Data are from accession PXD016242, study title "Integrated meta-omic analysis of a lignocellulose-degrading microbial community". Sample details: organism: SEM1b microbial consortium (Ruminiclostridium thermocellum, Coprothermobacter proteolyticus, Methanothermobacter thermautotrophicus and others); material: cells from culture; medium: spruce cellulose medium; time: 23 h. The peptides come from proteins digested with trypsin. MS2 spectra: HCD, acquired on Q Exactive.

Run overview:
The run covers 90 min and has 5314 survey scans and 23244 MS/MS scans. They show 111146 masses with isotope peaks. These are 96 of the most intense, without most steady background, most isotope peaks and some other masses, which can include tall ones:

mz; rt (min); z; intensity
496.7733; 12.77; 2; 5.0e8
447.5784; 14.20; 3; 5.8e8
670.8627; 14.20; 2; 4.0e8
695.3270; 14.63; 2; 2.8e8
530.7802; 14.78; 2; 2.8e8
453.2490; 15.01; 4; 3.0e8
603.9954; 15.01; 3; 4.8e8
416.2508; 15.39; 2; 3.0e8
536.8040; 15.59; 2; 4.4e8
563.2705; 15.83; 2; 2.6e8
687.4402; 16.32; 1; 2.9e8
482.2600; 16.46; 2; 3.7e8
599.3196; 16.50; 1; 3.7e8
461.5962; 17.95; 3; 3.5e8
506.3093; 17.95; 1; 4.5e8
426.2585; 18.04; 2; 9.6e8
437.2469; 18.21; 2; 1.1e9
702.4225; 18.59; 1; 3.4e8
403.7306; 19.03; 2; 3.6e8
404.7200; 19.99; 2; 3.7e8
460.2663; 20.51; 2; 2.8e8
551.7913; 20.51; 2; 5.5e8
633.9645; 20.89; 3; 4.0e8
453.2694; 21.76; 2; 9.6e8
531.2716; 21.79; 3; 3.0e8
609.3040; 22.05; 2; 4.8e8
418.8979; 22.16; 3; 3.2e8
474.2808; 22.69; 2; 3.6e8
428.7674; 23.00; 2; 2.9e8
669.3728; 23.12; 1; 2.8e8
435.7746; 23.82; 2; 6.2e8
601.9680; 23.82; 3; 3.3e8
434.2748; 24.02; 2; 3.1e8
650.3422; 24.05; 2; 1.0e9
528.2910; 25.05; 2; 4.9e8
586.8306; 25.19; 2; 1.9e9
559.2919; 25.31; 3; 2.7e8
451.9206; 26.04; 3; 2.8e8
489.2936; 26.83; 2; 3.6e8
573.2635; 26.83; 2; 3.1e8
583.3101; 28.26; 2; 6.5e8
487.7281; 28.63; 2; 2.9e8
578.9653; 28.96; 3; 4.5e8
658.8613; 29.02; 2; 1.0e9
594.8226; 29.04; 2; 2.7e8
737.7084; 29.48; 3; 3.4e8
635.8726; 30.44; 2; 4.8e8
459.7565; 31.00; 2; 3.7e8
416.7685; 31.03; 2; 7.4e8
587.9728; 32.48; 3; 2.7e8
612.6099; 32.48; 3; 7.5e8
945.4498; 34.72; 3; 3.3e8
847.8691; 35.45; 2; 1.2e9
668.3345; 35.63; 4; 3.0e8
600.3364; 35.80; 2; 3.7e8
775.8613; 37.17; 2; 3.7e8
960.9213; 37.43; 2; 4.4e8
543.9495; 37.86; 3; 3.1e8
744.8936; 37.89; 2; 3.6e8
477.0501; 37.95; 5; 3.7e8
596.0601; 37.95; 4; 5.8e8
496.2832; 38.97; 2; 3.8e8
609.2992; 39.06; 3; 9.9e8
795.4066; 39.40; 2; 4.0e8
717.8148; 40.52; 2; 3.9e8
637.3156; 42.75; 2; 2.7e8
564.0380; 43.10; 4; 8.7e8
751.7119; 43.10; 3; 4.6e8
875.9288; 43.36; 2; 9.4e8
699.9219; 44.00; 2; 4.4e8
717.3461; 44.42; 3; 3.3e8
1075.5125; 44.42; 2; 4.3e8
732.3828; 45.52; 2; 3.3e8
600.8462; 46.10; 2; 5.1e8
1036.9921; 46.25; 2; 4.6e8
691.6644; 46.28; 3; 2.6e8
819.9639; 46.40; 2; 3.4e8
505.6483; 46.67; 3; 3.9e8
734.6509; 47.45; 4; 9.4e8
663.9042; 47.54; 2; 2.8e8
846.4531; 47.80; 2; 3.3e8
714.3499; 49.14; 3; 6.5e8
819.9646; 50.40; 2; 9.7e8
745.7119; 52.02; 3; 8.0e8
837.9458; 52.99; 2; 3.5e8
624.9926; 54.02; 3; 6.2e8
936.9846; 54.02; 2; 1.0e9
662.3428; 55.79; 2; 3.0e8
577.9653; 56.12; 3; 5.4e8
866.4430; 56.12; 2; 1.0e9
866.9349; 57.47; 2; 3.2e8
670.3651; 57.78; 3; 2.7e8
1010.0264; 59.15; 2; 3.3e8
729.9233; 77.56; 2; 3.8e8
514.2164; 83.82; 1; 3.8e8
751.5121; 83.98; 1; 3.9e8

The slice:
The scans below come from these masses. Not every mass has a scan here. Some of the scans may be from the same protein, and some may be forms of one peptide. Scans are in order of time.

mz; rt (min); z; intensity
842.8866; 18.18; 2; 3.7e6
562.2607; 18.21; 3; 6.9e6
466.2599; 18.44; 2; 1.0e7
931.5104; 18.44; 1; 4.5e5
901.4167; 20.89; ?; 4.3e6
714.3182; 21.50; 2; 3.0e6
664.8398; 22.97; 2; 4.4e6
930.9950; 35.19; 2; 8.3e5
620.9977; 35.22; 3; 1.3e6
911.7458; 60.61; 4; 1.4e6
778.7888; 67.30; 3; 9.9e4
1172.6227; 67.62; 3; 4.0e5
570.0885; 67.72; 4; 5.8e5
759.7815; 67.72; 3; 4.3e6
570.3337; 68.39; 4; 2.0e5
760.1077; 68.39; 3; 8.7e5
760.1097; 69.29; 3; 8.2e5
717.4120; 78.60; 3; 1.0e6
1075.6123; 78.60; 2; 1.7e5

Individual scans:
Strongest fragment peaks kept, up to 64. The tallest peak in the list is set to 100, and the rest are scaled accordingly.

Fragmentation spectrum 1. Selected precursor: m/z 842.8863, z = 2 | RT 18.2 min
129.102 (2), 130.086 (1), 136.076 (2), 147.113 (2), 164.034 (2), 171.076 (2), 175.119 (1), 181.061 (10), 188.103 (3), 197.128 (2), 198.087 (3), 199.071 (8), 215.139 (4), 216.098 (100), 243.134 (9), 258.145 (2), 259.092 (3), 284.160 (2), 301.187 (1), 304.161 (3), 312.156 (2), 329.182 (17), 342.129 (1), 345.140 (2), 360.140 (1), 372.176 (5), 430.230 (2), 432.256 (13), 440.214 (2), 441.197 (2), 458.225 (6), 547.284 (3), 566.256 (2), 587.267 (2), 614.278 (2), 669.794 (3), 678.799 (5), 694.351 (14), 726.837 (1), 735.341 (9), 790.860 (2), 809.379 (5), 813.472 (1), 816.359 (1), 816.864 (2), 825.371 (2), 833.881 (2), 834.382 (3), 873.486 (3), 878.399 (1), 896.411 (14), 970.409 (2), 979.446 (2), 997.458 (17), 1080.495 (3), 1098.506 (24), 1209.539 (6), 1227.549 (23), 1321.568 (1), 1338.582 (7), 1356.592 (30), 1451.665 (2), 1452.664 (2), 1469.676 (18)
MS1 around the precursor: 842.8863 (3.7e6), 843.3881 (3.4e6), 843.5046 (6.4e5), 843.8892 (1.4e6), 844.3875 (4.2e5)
Fragment assignments: y1+ +K 147.113 | y3+ +RE 432.256 | y4+ +D 547.284 | y5+ +F 694.351 | y6+ +D 809.379 | y7+ +S 896.411 | y8+ +T 997.458 | y9+ +T 1098.506 | y10+ +E 1227.549 | y10++ 614.278 | y11+ +E 1356.592 | y11++ 678.799 | y12+ +I 1469.676 | y12++ 735.341 | b2+ +SQ 216.098 | b3+ +I 329.182 | b4+ +E 458.225 | b5+ +E 587.267 | y1-H2O+ 129.102 | y1-NH3+ 130.086 | y2-H2O+ 258.145 | y7-H2O+ 878.399 | y8-H2O+ 979.446 | y9-H2O+ 1080.495 | y10-H2O+ 1209.539 | y11-H2O+ 1338.582 | y11-H2O++ 669.794 | y12-H2O+ 1451.665 | y13-NH3++ 790.860 | b2-H2O+ 198.087 | b2-NH3+ 199.071 | b3-NH3+ 312.156 | b4-H2O+ 440.214 | b4-NH3+ 441.197 | a2+ 188.103 | a3+ 301.187 | a4+ 430.230 | p-H2O++ 833.881 | internal IE-CO 215.139 | internal IE 243.134 | internal EE 259.092 | internal EET-H2O 342.129 | internal EET 360.140 | internal IEE 372.176 | p-H2O++ isotope 834.382 | y12-H2O+ isotope 1452.664
Assignment: SQIEETTSDFDREK - 99%
From: Chaperonin GroEL (groEL, P48212, Acetivibrio thermocellus)

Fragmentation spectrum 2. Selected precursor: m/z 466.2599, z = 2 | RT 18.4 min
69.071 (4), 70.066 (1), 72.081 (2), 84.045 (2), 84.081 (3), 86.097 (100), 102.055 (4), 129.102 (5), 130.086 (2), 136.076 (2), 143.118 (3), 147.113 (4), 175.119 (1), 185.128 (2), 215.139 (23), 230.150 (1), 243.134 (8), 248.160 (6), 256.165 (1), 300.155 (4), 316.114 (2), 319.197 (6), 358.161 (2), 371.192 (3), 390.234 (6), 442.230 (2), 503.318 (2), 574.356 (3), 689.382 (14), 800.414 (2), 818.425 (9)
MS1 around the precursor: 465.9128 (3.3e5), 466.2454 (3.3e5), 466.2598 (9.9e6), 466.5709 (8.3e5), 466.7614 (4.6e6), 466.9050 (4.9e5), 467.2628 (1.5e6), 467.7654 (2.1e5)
Fragment assignments: y1+ +K 147.113 | y2+ +T 248.160 | y3+ +A 319.197 | y4+ +A 390.234 | y5+ +L 503.318 | y6+ +A 574.356 | y7+ +D 689.382 | y8+ +E 818.425 | b2+ +IE 243.134 | b3+ +D 358.161 | y1-H2O+ 129.102 | y1-NH3+ 130.086 | y2-H2O+ 230.150 | y8-H2O+ 800.414 | a2+ 215.139 | internal AL 185.128 | internal ALA 256.165 | internal DAL 300.155 | internal EDA 316.114 | internal DALA 371.192 | Imm-E-H2O 84.045 | Imm-K-NH3 84.081 | Imm-L/I 86.097 | Imm-E 102.055
Assignment: IEDALAATK - 99%
From: Chaperonin GroEL (groEL, P48212, Acetivibrio thermocellus)

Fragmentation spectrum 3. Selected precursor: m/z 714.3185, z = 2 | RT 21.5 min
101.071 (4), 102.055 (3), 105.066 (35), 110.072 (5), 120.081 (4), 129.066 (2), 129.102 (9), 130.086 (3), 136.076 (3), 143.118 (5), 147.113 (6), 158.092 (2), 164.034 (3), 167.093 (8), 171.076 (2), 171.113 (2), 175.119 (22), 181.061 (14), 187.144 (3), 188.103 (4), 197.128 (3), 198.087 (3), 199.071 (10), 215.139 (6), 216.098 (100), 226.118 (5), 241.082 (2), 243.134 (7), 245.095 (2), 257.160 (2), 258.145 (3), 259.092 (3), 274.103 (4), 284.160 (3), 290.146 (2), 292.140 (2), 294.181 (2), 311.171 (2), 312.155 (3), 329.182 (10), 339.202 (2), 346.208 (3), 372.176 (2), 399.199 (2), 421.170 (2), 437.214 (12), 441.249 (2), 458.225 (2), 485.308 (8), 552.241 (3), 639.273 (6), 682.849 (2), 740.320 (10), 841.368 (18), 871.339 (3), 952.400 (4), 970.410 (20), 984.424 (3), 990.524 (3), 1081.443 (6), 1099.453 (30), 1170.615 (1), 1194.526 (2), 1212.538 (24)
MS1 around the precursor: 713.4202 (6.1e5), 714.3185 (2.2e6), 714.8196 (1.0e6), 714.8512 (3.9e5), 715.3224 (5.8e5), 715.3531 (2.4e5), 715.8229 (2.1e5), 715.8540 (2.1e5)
Against scan 1, the neutral mass is about 257.14 Da lighter. Recurring here: that scan's b2+, b3+ and b4+. Shifted by that mass: scan 1's y3+ to 175.119 (y1+ here), y4+ to 290.146 (y2+ here), y5+ to 437.214 (y3+ here), y6+ to 552.241 (y4+ here), y7+ to 639.273 (y5+ here).
Fragment assignments: y1+ +R 175.119 | y2+ +D 290.146 | y3+ +F 437.214 | y4+ +D 552.241 | y5+ +S 639.273 | y6+ +T 740.320 | y7+ +T 841.368 | y8+ +E 970.410 | y9+ +E 1099.453 | y10+ +I 1212.538 | b2+ +SQ 216.098 | b3+ +I 329.182 | b4+ +E 458.225 | y1-NH3+ 158.092 | y8-H2O+ 952.400 | y9-H2O+ 1081.443 | y10-H2O+ 1194.526 | b2-H2O+ 198.087 | b2-NH3+ 199.071 | b3-H2O+ 311.171 | b3-NH3+ 312.155 | a2+ 188.103 | internal IE-CO 215.139 | internal EE-H2O 241.082 | internal IE 243.134 | internal EE 259.092 | internal IEE 372.176 | Imm-Q 101.071 | Imm-E 102.055 | Imm-F 120.081
Assignment: SQIEETTSDFDR - 99%
From: Chaperonin GroEL (groEL, P48212, Acetivibrio thermocellus)

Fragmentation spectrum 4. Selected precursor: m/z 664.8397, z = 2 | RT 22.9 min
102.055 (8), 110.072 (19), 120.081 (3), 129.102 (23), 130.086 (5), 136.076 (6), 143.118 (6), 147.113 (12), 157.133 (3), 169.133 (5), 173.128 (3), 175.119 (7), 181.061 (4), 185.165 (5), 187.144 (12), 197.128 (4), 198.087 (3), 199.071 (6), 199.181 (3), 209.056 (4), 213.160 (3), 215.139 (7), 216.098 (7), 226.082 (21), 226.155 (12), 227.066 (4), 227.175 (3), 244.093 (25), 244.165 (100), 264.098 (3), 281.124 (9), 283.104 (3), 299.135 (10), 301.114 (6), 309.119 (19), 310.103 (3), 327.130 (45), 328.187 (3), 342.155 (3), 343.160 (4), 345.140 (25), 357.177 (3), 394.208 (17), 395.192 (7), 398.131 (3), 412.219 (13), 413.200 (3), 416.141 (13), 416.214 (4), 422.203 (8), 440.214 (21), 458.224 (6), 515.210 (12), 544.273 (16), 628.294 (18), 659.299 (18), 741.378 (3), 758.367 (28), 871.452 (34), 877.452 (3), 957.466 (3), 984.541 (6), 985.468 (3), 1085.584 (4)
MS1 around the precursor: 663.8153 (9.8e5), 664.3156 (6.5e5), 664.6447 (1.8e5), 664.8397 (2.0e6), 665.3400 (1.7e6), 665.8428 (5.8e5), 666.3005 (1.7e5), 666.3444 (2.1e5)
Fragment assignments: y1+ +K 147.113 | y2+ +P 244.165 | y4+ +GD 416.214 | y6+ +GA 544.273 | y7+ +D 659.299 | y8+ +V 758.367 | y9+ +I 871.452 | y10+ +I 984.541 | y11+ +T 1085.584 | b2+ +EN 244.093 | b3+ +T 345.140 | b4+ +I 458.224 | y1-H2O+ 129.102 | y1-NH3+ 130.086 | y2-H2O+ 226.155 | b2-H2O+ 226.082 | b2-NH3+ 227.066 | b3-H2O+ 327.130 | b4-H2O+ 440.214 | a1+ 102.055 | a2+ 216.098 | internal IV-CO 185.165 | internal TI-CO 187.144 | internal TI-H2O 197.128 | internal II-CO 199.181 | internal IV 213.160 | internal TI 215.139 | internal II 227.175 | internal DGAG 301.114 | internal IVD 328.187 | internal VDGA 343.160
Assignment: ENTIIVDGAGDPK - 99%
From: Chaperonin GroEL (groEL, P48212, Acetivibrio thermocellus)

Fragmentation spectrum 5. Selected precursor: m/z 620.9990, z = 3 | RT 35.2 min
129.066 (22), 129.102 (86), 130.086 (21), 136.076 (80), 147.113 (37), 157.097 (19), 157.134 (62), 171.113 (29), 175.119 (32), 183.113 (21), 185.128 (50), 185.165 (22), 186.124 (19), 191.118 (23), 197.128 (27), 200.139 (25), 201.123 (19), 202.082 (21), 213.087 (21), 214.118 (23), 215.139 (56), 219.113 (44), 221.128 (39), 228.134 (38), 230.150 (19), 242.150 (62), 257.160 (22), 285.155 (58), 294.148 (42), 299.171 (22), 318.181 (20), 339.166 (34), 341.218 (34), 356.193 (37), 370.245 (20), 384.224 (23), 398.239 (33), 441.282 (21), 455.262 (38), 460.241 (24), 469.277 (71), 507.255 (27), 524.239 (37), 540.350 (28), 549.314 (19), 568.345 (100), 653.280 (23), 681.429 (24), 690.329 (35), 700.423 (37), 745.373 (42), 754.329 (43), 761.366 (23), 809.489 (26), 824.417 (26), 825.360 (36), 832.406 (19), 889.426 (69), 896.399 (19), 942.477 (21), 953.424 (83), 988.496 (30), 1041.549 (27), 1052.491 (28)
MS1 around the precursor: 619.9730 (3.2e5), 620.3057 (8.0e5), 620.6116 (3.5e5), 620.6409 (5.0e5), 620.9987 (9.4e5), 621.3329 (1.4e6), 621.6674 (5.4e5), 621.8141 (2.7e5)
Fragment assignments: y1+ +K 147.113 | y2+ +M(+15.99) 294.148 | y4+ +TE 524.239 | y5+ +E 653.280 | y6+ +T 754.329 | y7+ +A 825.360 | y8+ +A 896.399 | y9+ +G 953.424 | y10+ +V 1052.491 | b2+ +LA 185.128 | b3+ +G 242.150 | b4+ +G 299.171 | b5+ +V 398.239 | b6+ +A 469.277 | b7+ +V 568.345 | b8+ +I 681.429 | b9+ +Q 809.489 | y1-H2O+ 129.102 | y1-NH3+ 130.086 | y2-CH4SO+ 230.150 | y4-CH4SO+ 460.241 | y6-CH4SO+ 690.329 | y7-CH4SO+ 761.366 | y8-CH4SO+ 832.406 | y9-CH4SO+ 889.426 | y10-CH4SO+ 988.496 | a2+ 157.134 | a5+ 370.245 | a6+ 441.282 | a7+ 540.350 | internal GGV 214.118 | internal GVA 228.134 | internal QVG 285.155 | internal VIQ 341.218 | internal QVGA 356.193
Assignment: LAGGVAVIQVGAATETEM(+15.99)K - 99%
From: Chaperonin GroEL (groEL, P48212, Acetivibrio thermocellus)

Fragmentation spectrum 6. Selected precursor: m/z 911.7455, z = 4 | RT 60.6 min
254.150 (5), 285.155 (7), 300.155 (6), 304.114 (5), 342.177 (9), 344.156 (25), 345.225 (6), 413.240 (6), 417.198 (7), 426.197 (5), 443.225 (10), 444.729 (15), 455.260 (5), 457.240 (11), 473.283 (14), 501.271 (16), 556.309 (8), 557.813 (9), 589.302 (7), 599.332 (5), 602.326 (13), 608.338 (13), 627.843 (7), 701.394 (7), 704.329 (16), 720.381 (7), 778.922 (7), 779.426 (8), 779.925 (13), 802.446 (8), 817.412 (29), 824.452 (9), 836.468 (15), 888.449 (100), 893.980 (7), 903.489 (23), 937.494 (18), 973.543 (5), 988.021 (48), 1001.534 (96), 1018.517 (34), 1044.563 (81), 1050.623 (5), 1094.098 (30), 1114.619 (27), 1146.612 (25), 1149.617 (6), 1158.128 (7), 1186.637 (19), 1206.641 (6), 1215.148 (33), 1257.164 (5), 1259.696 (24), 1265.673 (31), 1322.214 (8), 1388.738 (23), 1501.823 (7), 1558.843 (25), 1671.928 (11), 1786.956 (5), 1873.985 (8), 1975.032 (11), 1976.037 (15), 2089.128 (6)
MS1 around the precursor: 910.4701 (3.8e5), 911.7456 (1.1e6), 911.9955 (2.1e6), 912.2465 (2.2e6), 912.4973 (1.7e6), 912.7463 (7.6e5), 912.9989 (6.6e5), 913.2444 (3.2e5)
Fragment assignments: y3+ +LGR 345.225 | y4+ +Q 473.283 | y5+ +E 602.326 | y6+ +V 701.394 | y7+ +T 802.446 | y8+ +T 903.489 | y9+ +D 1018.517 | y10+ +K 1146.612 | y11+ +L 1259.696 | y12+ +E 1388.738 | y13+ +L 1501.823 | y14+ +G 1558.843 | y14++ 779.925 | y15+ +L 1671.928 | y15++ 836.468 | y16+ +D 1786.956 | y16++ 893.980 | y17+ +S 1873.985 | y17++ 937.494 | y18+ +T 1975.032 | y18++ 988.021 | y19++ +I 1044.563 | y20++ +V 1094.098 | y21++ +Q 1158.128 | y22++ +G 1186.637 | y23++ +G 1215.148 | y24++ +T 1265.673 | y25++ +L 1322.214 | b5+ 589.302 | b6+ +D 704.329 | b7+ +I 817.412 | b8+ +A 888.449 | b8++ 444.729 | b9+ +I 1001.534 | b9++ 501.271 | b10+ +L 1114.619 | b10++ 557.813 | b11++ +T 608.338 | b15++ 778.922 | y21-NH3++ 1149.617 | y23-NH3++ 1206.641 | y24-NH3++ 1257.164 | b6-NH3++ 344.156 | b8-CH4SO+ 824.452 | b10-CH4SO+ 1050.623 | b11-H2O++ 599.332 | b12-H2O++ 627.843 | b14-H2O++ 720.381 | a9+ 973.543 | internal GQV 285.155 | internal DIA 300.155 | internal TSD 304.114 | internal GGQV 342.177 | internal DIAI 413.240 | internal ITSD 417.198 | b15++ isotope 779.426 | y18+ isotope 1976.037
Assignment: KAM(+15.99)LEDIAILTGGQVITSDLGLELKDTTVEQLGR - 99%
From: Chaperonin GroEL (groEL, P48212, Acetivibrio thermocellus)

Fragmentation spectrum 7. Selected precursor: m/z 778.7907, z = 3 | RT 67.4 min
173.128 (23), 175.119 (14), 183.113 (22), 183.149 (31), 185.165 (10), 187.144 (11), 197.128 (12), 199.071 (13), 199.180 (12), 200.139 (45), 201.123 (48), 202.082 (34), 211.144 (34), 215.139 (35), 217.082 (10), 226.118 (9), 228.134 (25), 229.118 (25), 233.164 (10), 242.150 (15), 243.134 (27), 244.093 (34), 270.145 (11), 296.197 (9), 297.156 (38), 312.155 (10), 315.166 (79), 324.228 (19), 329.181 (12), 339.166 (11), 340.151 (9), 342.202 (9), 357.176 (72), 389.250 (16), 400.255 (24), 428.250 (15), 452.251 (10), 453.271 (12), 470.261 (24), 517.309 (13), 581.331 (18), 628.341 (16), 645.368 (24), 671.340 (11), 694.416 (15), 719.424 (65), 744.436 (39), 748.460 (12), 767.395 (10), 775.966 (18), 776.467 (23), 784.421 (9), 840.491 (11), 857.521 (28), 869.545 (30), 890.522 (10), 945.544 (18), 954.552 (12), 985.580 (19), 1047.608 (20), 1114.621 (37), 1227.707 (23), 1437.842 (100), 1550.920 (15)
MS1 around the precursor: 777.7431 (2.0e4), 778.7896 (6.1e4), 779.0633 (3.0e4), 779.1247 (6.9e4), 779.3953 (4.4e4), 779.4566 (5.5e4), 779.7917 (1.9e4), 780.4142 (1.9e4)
Fragment assignments: y3+ +GK(+57.02)K 389.250 | y4+ +Q 517.309 | y5+ +Q 645.368 | y6+ +V 744.436 | y7+ +I 857.521 | y8+ +Q 985.580 | y9+ +E 1114.621 | y10+ +L 1227.707 | y12+ +PL 1437.842 | y12++ 719.424 | y13+ +L 1550.920 | y13++ 775.966 | b2+ +IS 201.123 | b3+ +N 315.166 | b4+ +I 428.250 | b6+ +QD 671.340 | b7+ +I 784.421 | y5-NH3+ 628.341 | y7-NH3+ 840.491 | y16-NH3++ 945.544 | b2-H2O+ 183.113 | b3-H2O+ 297.156 | b7-NH3+ 767.395 | a2+ 173.128 | a4+ 400.255 | internal LP-CO 183.149 | internal NI-CO 200.139 | internal SN 202.082 | internal LP 211.144 | internal LE-CO 215.139 | internal NI 228.134 | internal DI 229.118 | internal IQ 242.150 | internal LE 243.134 | internal QD 244.093 | internal ILP 324.228 | internal DIL 342.202 | internal IQD 357.176 | internal PLLE 453.271 | internal IQDI 470.261 | internal PLLEQ 581.331 | internal PLLEQI 694.416 | y13++ isotope 776.467
Assignment: ISNIQDILPLLEQIVQQGK(+57.02)K - 65%; else ISNIQDILPLLEQIVQQGKK(+57.02) - 5%
From: Chaperonin GroEL (groEL, P48212, Acetivibrio thermocellus), if the peptide is right

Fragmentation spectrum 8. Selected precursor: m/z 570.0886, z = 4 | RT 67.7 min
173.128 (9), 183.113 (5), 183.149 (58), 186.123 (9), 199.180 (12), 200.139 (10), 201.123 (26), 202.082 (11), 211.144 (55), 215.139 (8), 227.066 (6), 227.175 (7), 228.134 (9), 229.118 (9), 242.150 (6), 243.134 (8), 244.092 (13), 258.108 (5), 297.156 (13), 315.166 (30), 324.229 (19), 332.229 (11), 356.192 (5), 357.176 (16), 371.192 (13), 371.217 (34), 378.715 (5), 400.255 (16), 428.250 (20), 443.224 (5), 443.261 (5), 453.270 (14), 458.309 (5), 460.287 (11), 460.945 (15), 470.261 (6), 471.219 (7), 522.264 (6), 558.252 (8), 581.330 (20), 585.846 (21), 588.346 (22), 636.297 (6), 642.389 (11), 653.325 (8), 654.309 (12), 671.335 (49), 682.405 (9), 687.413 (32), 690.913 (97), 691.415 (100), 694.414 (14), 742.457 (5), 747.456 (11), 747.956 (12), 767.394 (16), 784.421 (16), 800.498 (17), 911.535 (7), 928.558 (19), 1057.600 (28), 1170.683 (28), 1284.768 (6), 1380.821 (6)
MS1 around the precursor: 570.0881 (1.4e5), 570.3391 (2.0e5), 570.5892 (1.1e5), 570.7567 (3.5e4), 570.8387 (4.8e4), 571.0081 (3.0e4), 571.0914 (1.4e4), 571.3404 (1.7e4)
Fragment assignments: y3+ +GKK 332.229 | y4+ +Q 460.287 | y5+ +Q 588.346 | y6+ +V 687.413 | y7+ +I 800.498 | y8+ +Q 928.558 | y9+ +E 1057.600 | y10+ +L 1170.683 | y10++ 585.846 | y11++ +L 642.389 | y12+ +P 1380.821 | y12++ 690.913 | y12+++ 460.945 | y13++ +L 747.456 | b2+ +IS 201.123 | b3+ +N 315.166 | b4+ +I 428.250 | b6+ +QD 671.335 | b7+ +I 784.421 | y4-NH3+ 443.261 | y8-NH3+ 911.535 | y12-NH3++ 682.405 | b2-H2O+ 183.113 | b3-H2O+ 297.156 | b6-H2O+ 653.325 | b6-NH3+ 654.309 | b7-NH3+ 767.394 | a2+ 173.128 | a4+ 400.255 | internal LP-CO 183.149 | internal GK 186.123 | internal IL-CO 199.180 | internal NI-CO 200.139 | internal SN 202.082 | internal LP 211.144 | internal LE-CO 215.139 | internal IL 227.175 | internal NI 228.134 | internal DI 229.118 | internal IQ 242.150 | internal LE 243.134 | internal QD 244.092 | internal EQ 258.108 | internal ILP 324.229 | internal NIQ 356.192 | internal IQD 357.176 | internal LEQ 371.192 | internal SNIQ 443.224 | internal PLLE 453.270 | internal IQDI 470.261 | internal NIQD 471.219 | internal PLLEQ 581.330 | internal PLLEQI 694.414 | y12++ isotope 691.415 | y13++ isotope 747.956
Assignment: ISNIQDILPLLEQIVQQGKK - 99%
From: Chaperonin GroEL (groEL, P48212, Acetivibrio thermocellus)

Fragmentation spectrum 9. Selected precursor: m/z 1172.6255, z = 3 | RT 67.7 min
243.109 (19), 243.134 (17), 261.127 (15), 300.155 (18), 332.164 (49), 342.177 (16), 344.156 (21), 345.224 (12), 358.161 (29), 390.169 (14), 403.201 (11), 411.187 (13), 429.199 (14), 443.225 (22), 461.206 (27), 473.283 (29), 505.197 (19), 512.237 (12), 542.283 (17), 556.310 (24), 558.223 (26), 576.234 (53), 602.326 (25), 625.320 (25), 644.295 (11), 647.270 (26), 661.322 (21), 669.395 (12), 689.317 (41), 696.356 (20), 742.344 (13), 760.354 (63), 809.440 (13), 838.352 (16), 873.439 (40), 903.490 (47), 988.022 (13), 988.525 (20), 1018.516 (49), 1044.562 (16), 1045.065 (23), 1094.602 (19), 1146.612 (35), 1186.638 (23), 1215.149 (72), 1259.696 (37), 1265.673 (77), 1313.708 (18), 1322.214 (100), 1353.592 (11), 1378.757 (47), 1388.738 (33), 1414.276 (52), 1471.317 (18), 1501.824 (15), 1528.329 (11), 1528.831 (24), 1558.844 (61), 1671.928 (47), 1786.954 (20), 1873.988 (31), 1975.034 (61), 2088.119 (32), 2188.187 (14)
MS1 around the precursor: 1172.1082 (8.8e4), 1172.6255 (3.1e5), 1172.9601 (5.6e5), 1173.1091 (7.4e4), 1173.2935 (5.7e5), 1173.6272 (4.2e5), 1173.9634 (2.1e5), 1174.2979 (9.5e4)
Against scan 6, this peptide measures about 128.10 Da lighter. Shared peaks include that scan's y17+, y18+, y18++, y19++, y22++, y23++, y24++ and y25++. Moved by the same mass: that scan's b5+ to 461.206 (b4+ here), b6+ to 576.234 (b5+ here), b7+ to 689.317 (b6+ here), b8+ to 760.354 (b7+ here), b9+ to 873.439 (b8+ here).
Fragment assignments: y3+ +LGR 345.224 | y4+ +Q 473.283 | y5+ +E 602.326 | y8+ +TTV 903.490 | y9+ +D 1018.516 | y10+ +K 1146.612 | y11+ +L 1259.696 | y12+ +E 1388.738 | y13+ +L 1501.824 | y14+ +G 1558.844 | y15+ +L 1671.928 | y16+ +D 1786.954 | y17+ +S 1873.988 | y18+ +T 1975.034 | y18++ 988.022 | y19+ +I 2088.119 | y19++ 1044.562 | y22++ +GQV 1186.638 | y23++ +G 1215.149 | y24++ +T 1265.673 | y25++ +L 1322.214 | y26++ +I 1378.757 | y27++ +A 1414.276 | y29++ +DI 1528.329 | b3+ +AM(+15.99)L 332.164 | b4+ +E 461.206 | b5+ +D 576.234 | b6+ +I 689.317 | b7+ +A 760.354 | b8+ +I 873.439 | y25-NH3++ 1313.708 | b5-CH4SO+ 512.237 | b5-H2O+ 558.223 | b6-CH4SO+ 625.320 | b7-CH4SO+ 696.356 | b7-H2O+ 742.344 | b8-CH4SO+ 809.440 | a6+ 661.322 | internal GGQ 243.109 | internal LE 243.134 | internal M(+15.99)L 261.127 | internal DIA 300.155 | internal GGQV 342.177 | internal TGGQ 344.156 | internal LED 358.161 | internal M(+15.99)LE 390.169 | internal EDIA 429.199 | internal M(+15.99)LED 505.197 | y18++ isotope 988.525 | y19++ isotope 1045.065 | y29++ isotope 1528.831
Assignment: AM(+15.99)LEDIAILTGGQVITSDLGLELKDTTVEQLGR - 99%
From: Chaperonin GroEL (groEL, P48212, Acetivibrio thermocellus)

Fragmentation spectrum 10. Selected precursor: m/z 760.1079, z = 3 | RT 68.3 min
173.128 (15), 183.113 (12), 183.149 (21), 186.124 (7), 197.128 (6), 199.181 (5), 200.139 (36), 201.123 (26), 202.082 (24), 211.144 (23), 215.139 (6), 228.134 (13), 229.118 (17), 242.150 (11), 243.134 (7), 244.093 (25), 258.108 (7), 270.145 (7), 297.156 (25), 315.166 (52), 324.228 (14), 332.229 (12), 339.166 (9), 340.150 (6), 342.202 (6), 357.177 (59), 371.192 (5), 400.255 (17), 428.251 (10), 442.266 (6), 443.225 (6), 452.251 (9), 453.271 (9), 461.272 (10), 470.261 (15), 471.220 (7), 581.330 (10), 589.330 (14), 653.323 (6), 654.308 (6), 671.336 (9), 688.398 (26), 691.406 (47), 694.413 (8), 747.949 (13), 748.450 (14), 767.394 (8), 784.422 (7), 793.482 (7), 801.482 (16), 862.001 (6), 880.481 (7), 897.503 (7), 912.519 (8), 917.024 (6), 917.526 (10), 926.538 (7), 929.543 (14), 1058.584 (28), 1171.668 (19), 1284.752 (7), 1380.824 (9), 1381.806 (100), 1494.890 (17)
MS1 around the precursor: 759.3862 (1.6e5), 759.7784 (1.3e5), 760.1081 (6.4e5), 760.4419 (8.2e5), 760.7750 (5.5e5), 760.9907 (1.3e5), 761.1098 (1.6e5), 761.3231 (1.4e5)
Against scan 8, the neutral mass is about 0.98 Da heavier. Recurring here: that scan's b2+, b3+, b4+, b6+, b7+ and y3+. Shifted by that mass: scan 8's y4+ to 461.272, y5+ to 589.330, y6+ to 688.398, y7+ to 801.482, y8+ to 929.543.
Fragment assignments: y3+ +GKK 332.229 | y4+ +Q(+0.98) 461.272 | y5+ +Q 589.330 | y6+ +V 688.398 | y7+ +I 801.482 | y8+ +Q 929.543 | y9+ +E 1058.584 | y10+ +L 1171.668 | y11+ +L 1284.752 | y12+ +P 1381.806 | y12++ 691.406 | y13+ +L 1494.890 | y13++ 747.949 | y15++ +DI 862.001 | b2+ +IS 201.123 | b3+ +N 315.166 | b4+ +I 428.251 | b6+ +QD 671.336 | b7+ +I 784.422 | b8+ +L 897.503 | y8-NH3+ 912.519 | y16-H2O++ 917.024 | y16-NH3++ 917.526 | b2-H2O+ 183.113 | b3-H2O+ 297.156 | b6-H2O+ 653.323 | b6-NH3+ 654.308 | b7-NH3+ 767.394 | b8-NH3+ 880.481 | a2+ 173.128 | a4+ 400.255 | internal LP-CO 183.149 | internal GK 186.124 | internal NI-CO 200.139 | internal SN 202.082 | internal LP 211.144 | internal LE-CO 215.139 | internal NI 228.134 | internal DI 229.118 | internal IQ 242.150 | internal LE 243.134 | internal QD 244.093 | internal EQ 258.108 | internal ILP 324.228 | internal DIL 342.202 | internal IQD 357.177 | internal LEQ 371.192 | internal SNIQ 443.225 | internal PLLE 453.271 | internal IQDI 470.261 | internal NIQD 471.220 | internal PLLEQ 581.330 | internal PLLEQI 694.413 | y13++ isotope 748.450
Assignment: ISNIQDILPLLEQIVQQ(+0.98)GKK - 95%
From: Chaperonin GroEL (groEL, P48212, Acetivibrio thermocellus)

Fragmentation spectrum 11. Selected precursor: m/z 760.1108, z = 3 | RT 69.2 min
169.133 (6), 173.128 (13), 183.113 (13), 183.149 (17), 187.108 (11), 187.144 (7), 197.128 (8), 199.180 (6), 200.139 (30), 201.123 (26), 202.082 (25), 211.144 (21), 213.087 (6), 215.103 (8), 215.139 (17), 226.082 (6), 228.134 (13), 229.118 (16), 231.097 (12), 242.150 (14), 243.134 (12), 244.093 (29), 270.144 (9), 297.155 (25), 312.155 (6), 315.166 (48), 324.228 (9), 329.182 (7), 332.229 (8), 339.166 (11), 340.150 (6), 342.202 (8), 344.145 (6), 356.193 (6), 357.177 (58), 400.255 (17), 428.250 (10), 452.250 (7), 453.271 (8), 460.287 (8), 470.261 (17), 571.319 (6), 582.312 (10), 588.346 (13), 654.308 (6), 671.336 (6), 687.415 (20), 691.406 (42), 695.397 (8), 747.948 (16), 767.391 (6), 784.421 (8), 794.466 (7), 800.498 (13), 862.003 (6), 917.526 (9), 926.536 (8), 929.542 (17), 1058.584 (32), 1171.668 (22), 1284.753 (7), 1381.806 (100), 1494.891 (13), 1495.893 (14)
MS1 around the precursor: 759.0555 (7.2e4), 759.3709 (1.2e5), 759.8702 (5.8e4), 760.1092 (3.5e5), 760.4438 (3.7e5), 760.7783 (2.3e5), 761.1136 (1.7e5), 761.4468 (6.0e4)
Same precursor as scan 10. A modification may sit on another residue here, which would move the fragments between the two sites. The peaks in common include scan 10's y9+, y10+, y11+, y12+, y12++, y13+, y13++ and y15++.
Fragment assignments: y3+ +GKK 332.229 | y4+ +Q 460.287 | y5+ +Q 588.346 | y6+ +V 687.415 | y7+ +I 800.498 | y8+ +Q(+0.98) 929.542 | y9+ +E 1058.584 | y10+ +L 1171.668 | y11+ +L 1284.753 | y12+ +P 1381.806 | y12++ 691.406 | y13+ +L 1494.891 | y13++ 747.948 | y15++ +DI 862.003 | b2+ +IS 201.123 | b3+ +N 315.166 | b4+ +I 428.250 | b6+ +QD 671.336 | b7+ +I 784.421 | y5-NH3+ 571.319 | y16-NH3++ 917.526 | b2-H2O+ 183.113 | b3-H2O+ 297.155 | b6-NH3+ 654.308 | b7-NH3+ 767.391 | a2+ 173.128 | a4+ 400.255 | internal LP-CO 183.149 | internal NI-CO 200.139 | internal SN 202.082 | internal LP 211.144 | internal LE-CO 215.139 | internal NI 228.134 | internal DI 229.118 | internal IQ 242.150 | internal LE 243.134 | internal QD 244.093 | internal ILP 324.228 | internal DIL 342.202 | internal NIQ 356.193 | internal IQD 357.177 | internal PLLE 453.271 | internal IQDI 470.261 | internal PLLEQ(+0.98) 582.312 | internal PLLEQ(+0.98)I 695.397 | y13+ isotope 1495.893
Assignment: ISNIQDILPLLEQ(+0.98)IVQQGKK - 99%
From: Chaperonin GroEL (groEL, P48212, Acetivibrio thermocellus)

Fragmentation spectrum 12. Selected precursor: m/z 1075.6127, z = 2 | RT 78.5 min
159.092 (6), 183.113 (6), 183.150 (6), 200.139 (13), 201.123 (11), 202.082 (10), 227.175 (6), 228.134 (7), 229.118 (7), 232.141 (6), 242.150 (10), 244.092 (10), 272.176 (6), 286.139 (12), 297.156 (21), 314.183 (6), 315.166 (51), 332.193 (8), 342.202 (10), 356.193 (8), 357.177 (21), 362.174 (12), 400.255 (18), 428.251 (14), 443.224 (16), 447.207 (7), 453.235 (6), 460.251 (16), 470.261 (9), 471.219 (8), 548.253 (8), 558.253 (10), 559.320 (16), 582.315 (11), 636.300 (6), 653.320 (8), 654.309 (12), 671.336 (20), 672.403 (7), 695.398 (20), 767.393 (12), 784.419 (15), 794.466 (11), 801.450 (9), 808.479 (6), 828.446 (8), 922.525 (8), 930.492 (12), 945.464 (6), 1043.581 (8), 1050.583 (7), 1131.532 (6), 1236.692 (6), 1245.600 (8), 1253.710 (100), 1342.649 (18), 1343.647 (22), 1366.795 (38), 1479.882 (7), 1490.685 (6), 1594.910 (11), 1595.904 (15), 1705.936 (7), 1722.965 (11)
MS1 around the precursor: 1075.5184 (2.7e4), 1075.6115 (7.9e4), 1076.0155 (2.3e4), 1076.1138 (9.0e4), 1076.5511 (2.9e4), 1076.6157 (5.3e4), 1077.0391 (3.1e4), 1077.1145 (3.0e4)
Relative to scan 10, the neutral mass is about 128.09 Da lighter. Recurring here: scan 10's b2+, b3+, b4+, b6+ and b7+. Shifted by that mass: that scan's y8+ to 801.450 (y7+ here), y9+ to 930.492 (y8+ here), y10+ to 1043.581 (y9+ here), y12+ to 1253.710 (y11+ here), y13+ to 1366.795 (y12+ here).
Fragment assignments: y3+ +QGK 332.193 | y4+ +Q 460.251 | y5+ +V 559.320 | y6+ +I 672.403 | y7+ +Q(+0.98) 801.450 | y8+ +E 930.492 | y9+ +L 1043.581 | y11+ +PL 1253.710 | y12+ +L 1366.795 | y13+ +I 1479.882 | y14+ +D 1594.910 | y15+ +Q 1722.965 | b2+ +IS 201.123 | b3+ +N 315.166 | b4+ +I 428.251 | b6+ +QD 671.336 | b7+ +I 784.419 | y3-H2O+ 314.183 | y4-NH3+ 443.224 | y11-NH3+ 1236.692 | y15-NH3+ 1705.936 | b2-H2O+ 183.113 | b3-H2O+ 297.156 | b6-H2O+ 653.320 | b6-NH3+ 654.309 | b7-NH3+ 767.393 | a4+ 400.255 | internal NI-CO 200.139 | internal SN 202.082 | internal IL 227.175 | internal NI 228.134 | internal DI 229.118 | internal IQ 242.150 | internal QD 244.092 | internal DIL 342.202 | internal NIQ 356.193 | internal IQD 357.177 | internal IQDI 470.261 | internal NIQD 471.219 | internal PLLEQ(+0.98) 582.315 | internal PLLEQ(+0.98)I 695.398 | y14+ isotope 1595.904
Assignment: ISNIQDILPLLEQ(+0.98)IVQQGK - 99%
From: Chaperonin GroEL (groEL, P48212, Acetivibrio thermocellus)

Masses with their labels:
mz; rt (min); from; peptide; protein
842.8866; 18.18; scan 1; SQIEETTSDFDREK; groEL
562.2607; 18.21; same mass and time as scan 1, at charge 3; SQIEETTSDFDREK; groEL
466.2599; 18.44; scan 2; IEDALAATK; groEL
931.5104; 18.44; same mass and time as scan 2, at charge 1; IEDALAATK; groEL
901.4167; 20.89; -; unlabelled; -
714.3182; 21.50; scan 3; SQIEETTSDFDR; groEL
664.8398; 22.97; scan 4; ENTIIVDGAGDPK; groEL
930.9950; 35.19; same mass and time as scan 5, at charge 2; LAGGVAVIQVGAATETEM(+15.99)K; groEL
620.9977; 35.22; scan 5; LAGGVAVIQVGAATETEM(+15.99)K; groEL
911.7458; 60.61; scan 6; KAM(+15.99)LEDIAILTGGQVITSDLGLELKDTTVEQLGR; groEL
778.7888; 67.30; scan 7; ISNIQDILPLLEQIVQQGK(+57.02)K (uncertain); groEL, if the peptide is right
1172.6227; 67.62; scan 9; AM(+15.99)LEDIAILTGGQVITSDLGLELKDTTVEQLGR; groEL
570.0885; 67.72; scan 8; ISNIQDILPLLEQIVQQGKK; groEL
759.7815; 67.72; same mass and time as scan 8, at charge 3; ISNIQDILPLLEQIVQQGKK; groEL
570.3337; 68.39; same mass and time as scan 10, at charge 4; ISNIQDILPLLEQIVQQ(+0.98)GKK; groEL
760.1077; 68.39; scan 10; ISNIQDILPLLEQIVQQ(+0.98)GKK; groEL
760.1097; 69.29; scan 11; ISNIQDILPLLEQ(+0.98)IVQQGKK; groEL
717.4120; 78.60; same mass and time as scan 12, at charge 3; ISNIQDILPLLEQ(+0.98)IVQQGK; groEL
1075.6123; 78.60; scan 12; ISNIQDILPLLEQ(+0.98)IVQQGK; groEL

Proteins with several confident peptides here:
- Scans 1, 2, 3, 4, 5, 6, 8, 9, 10, 11 and 12: 9 peptides of Chaperonin GroEL (groEL, P48212, Acetivibrio thermocellus). These scans cover residues 225-244, 284-317, 326-338, 349-362, 370-388 and 394-402 of its 541 residues. Scan 7 may belong here too.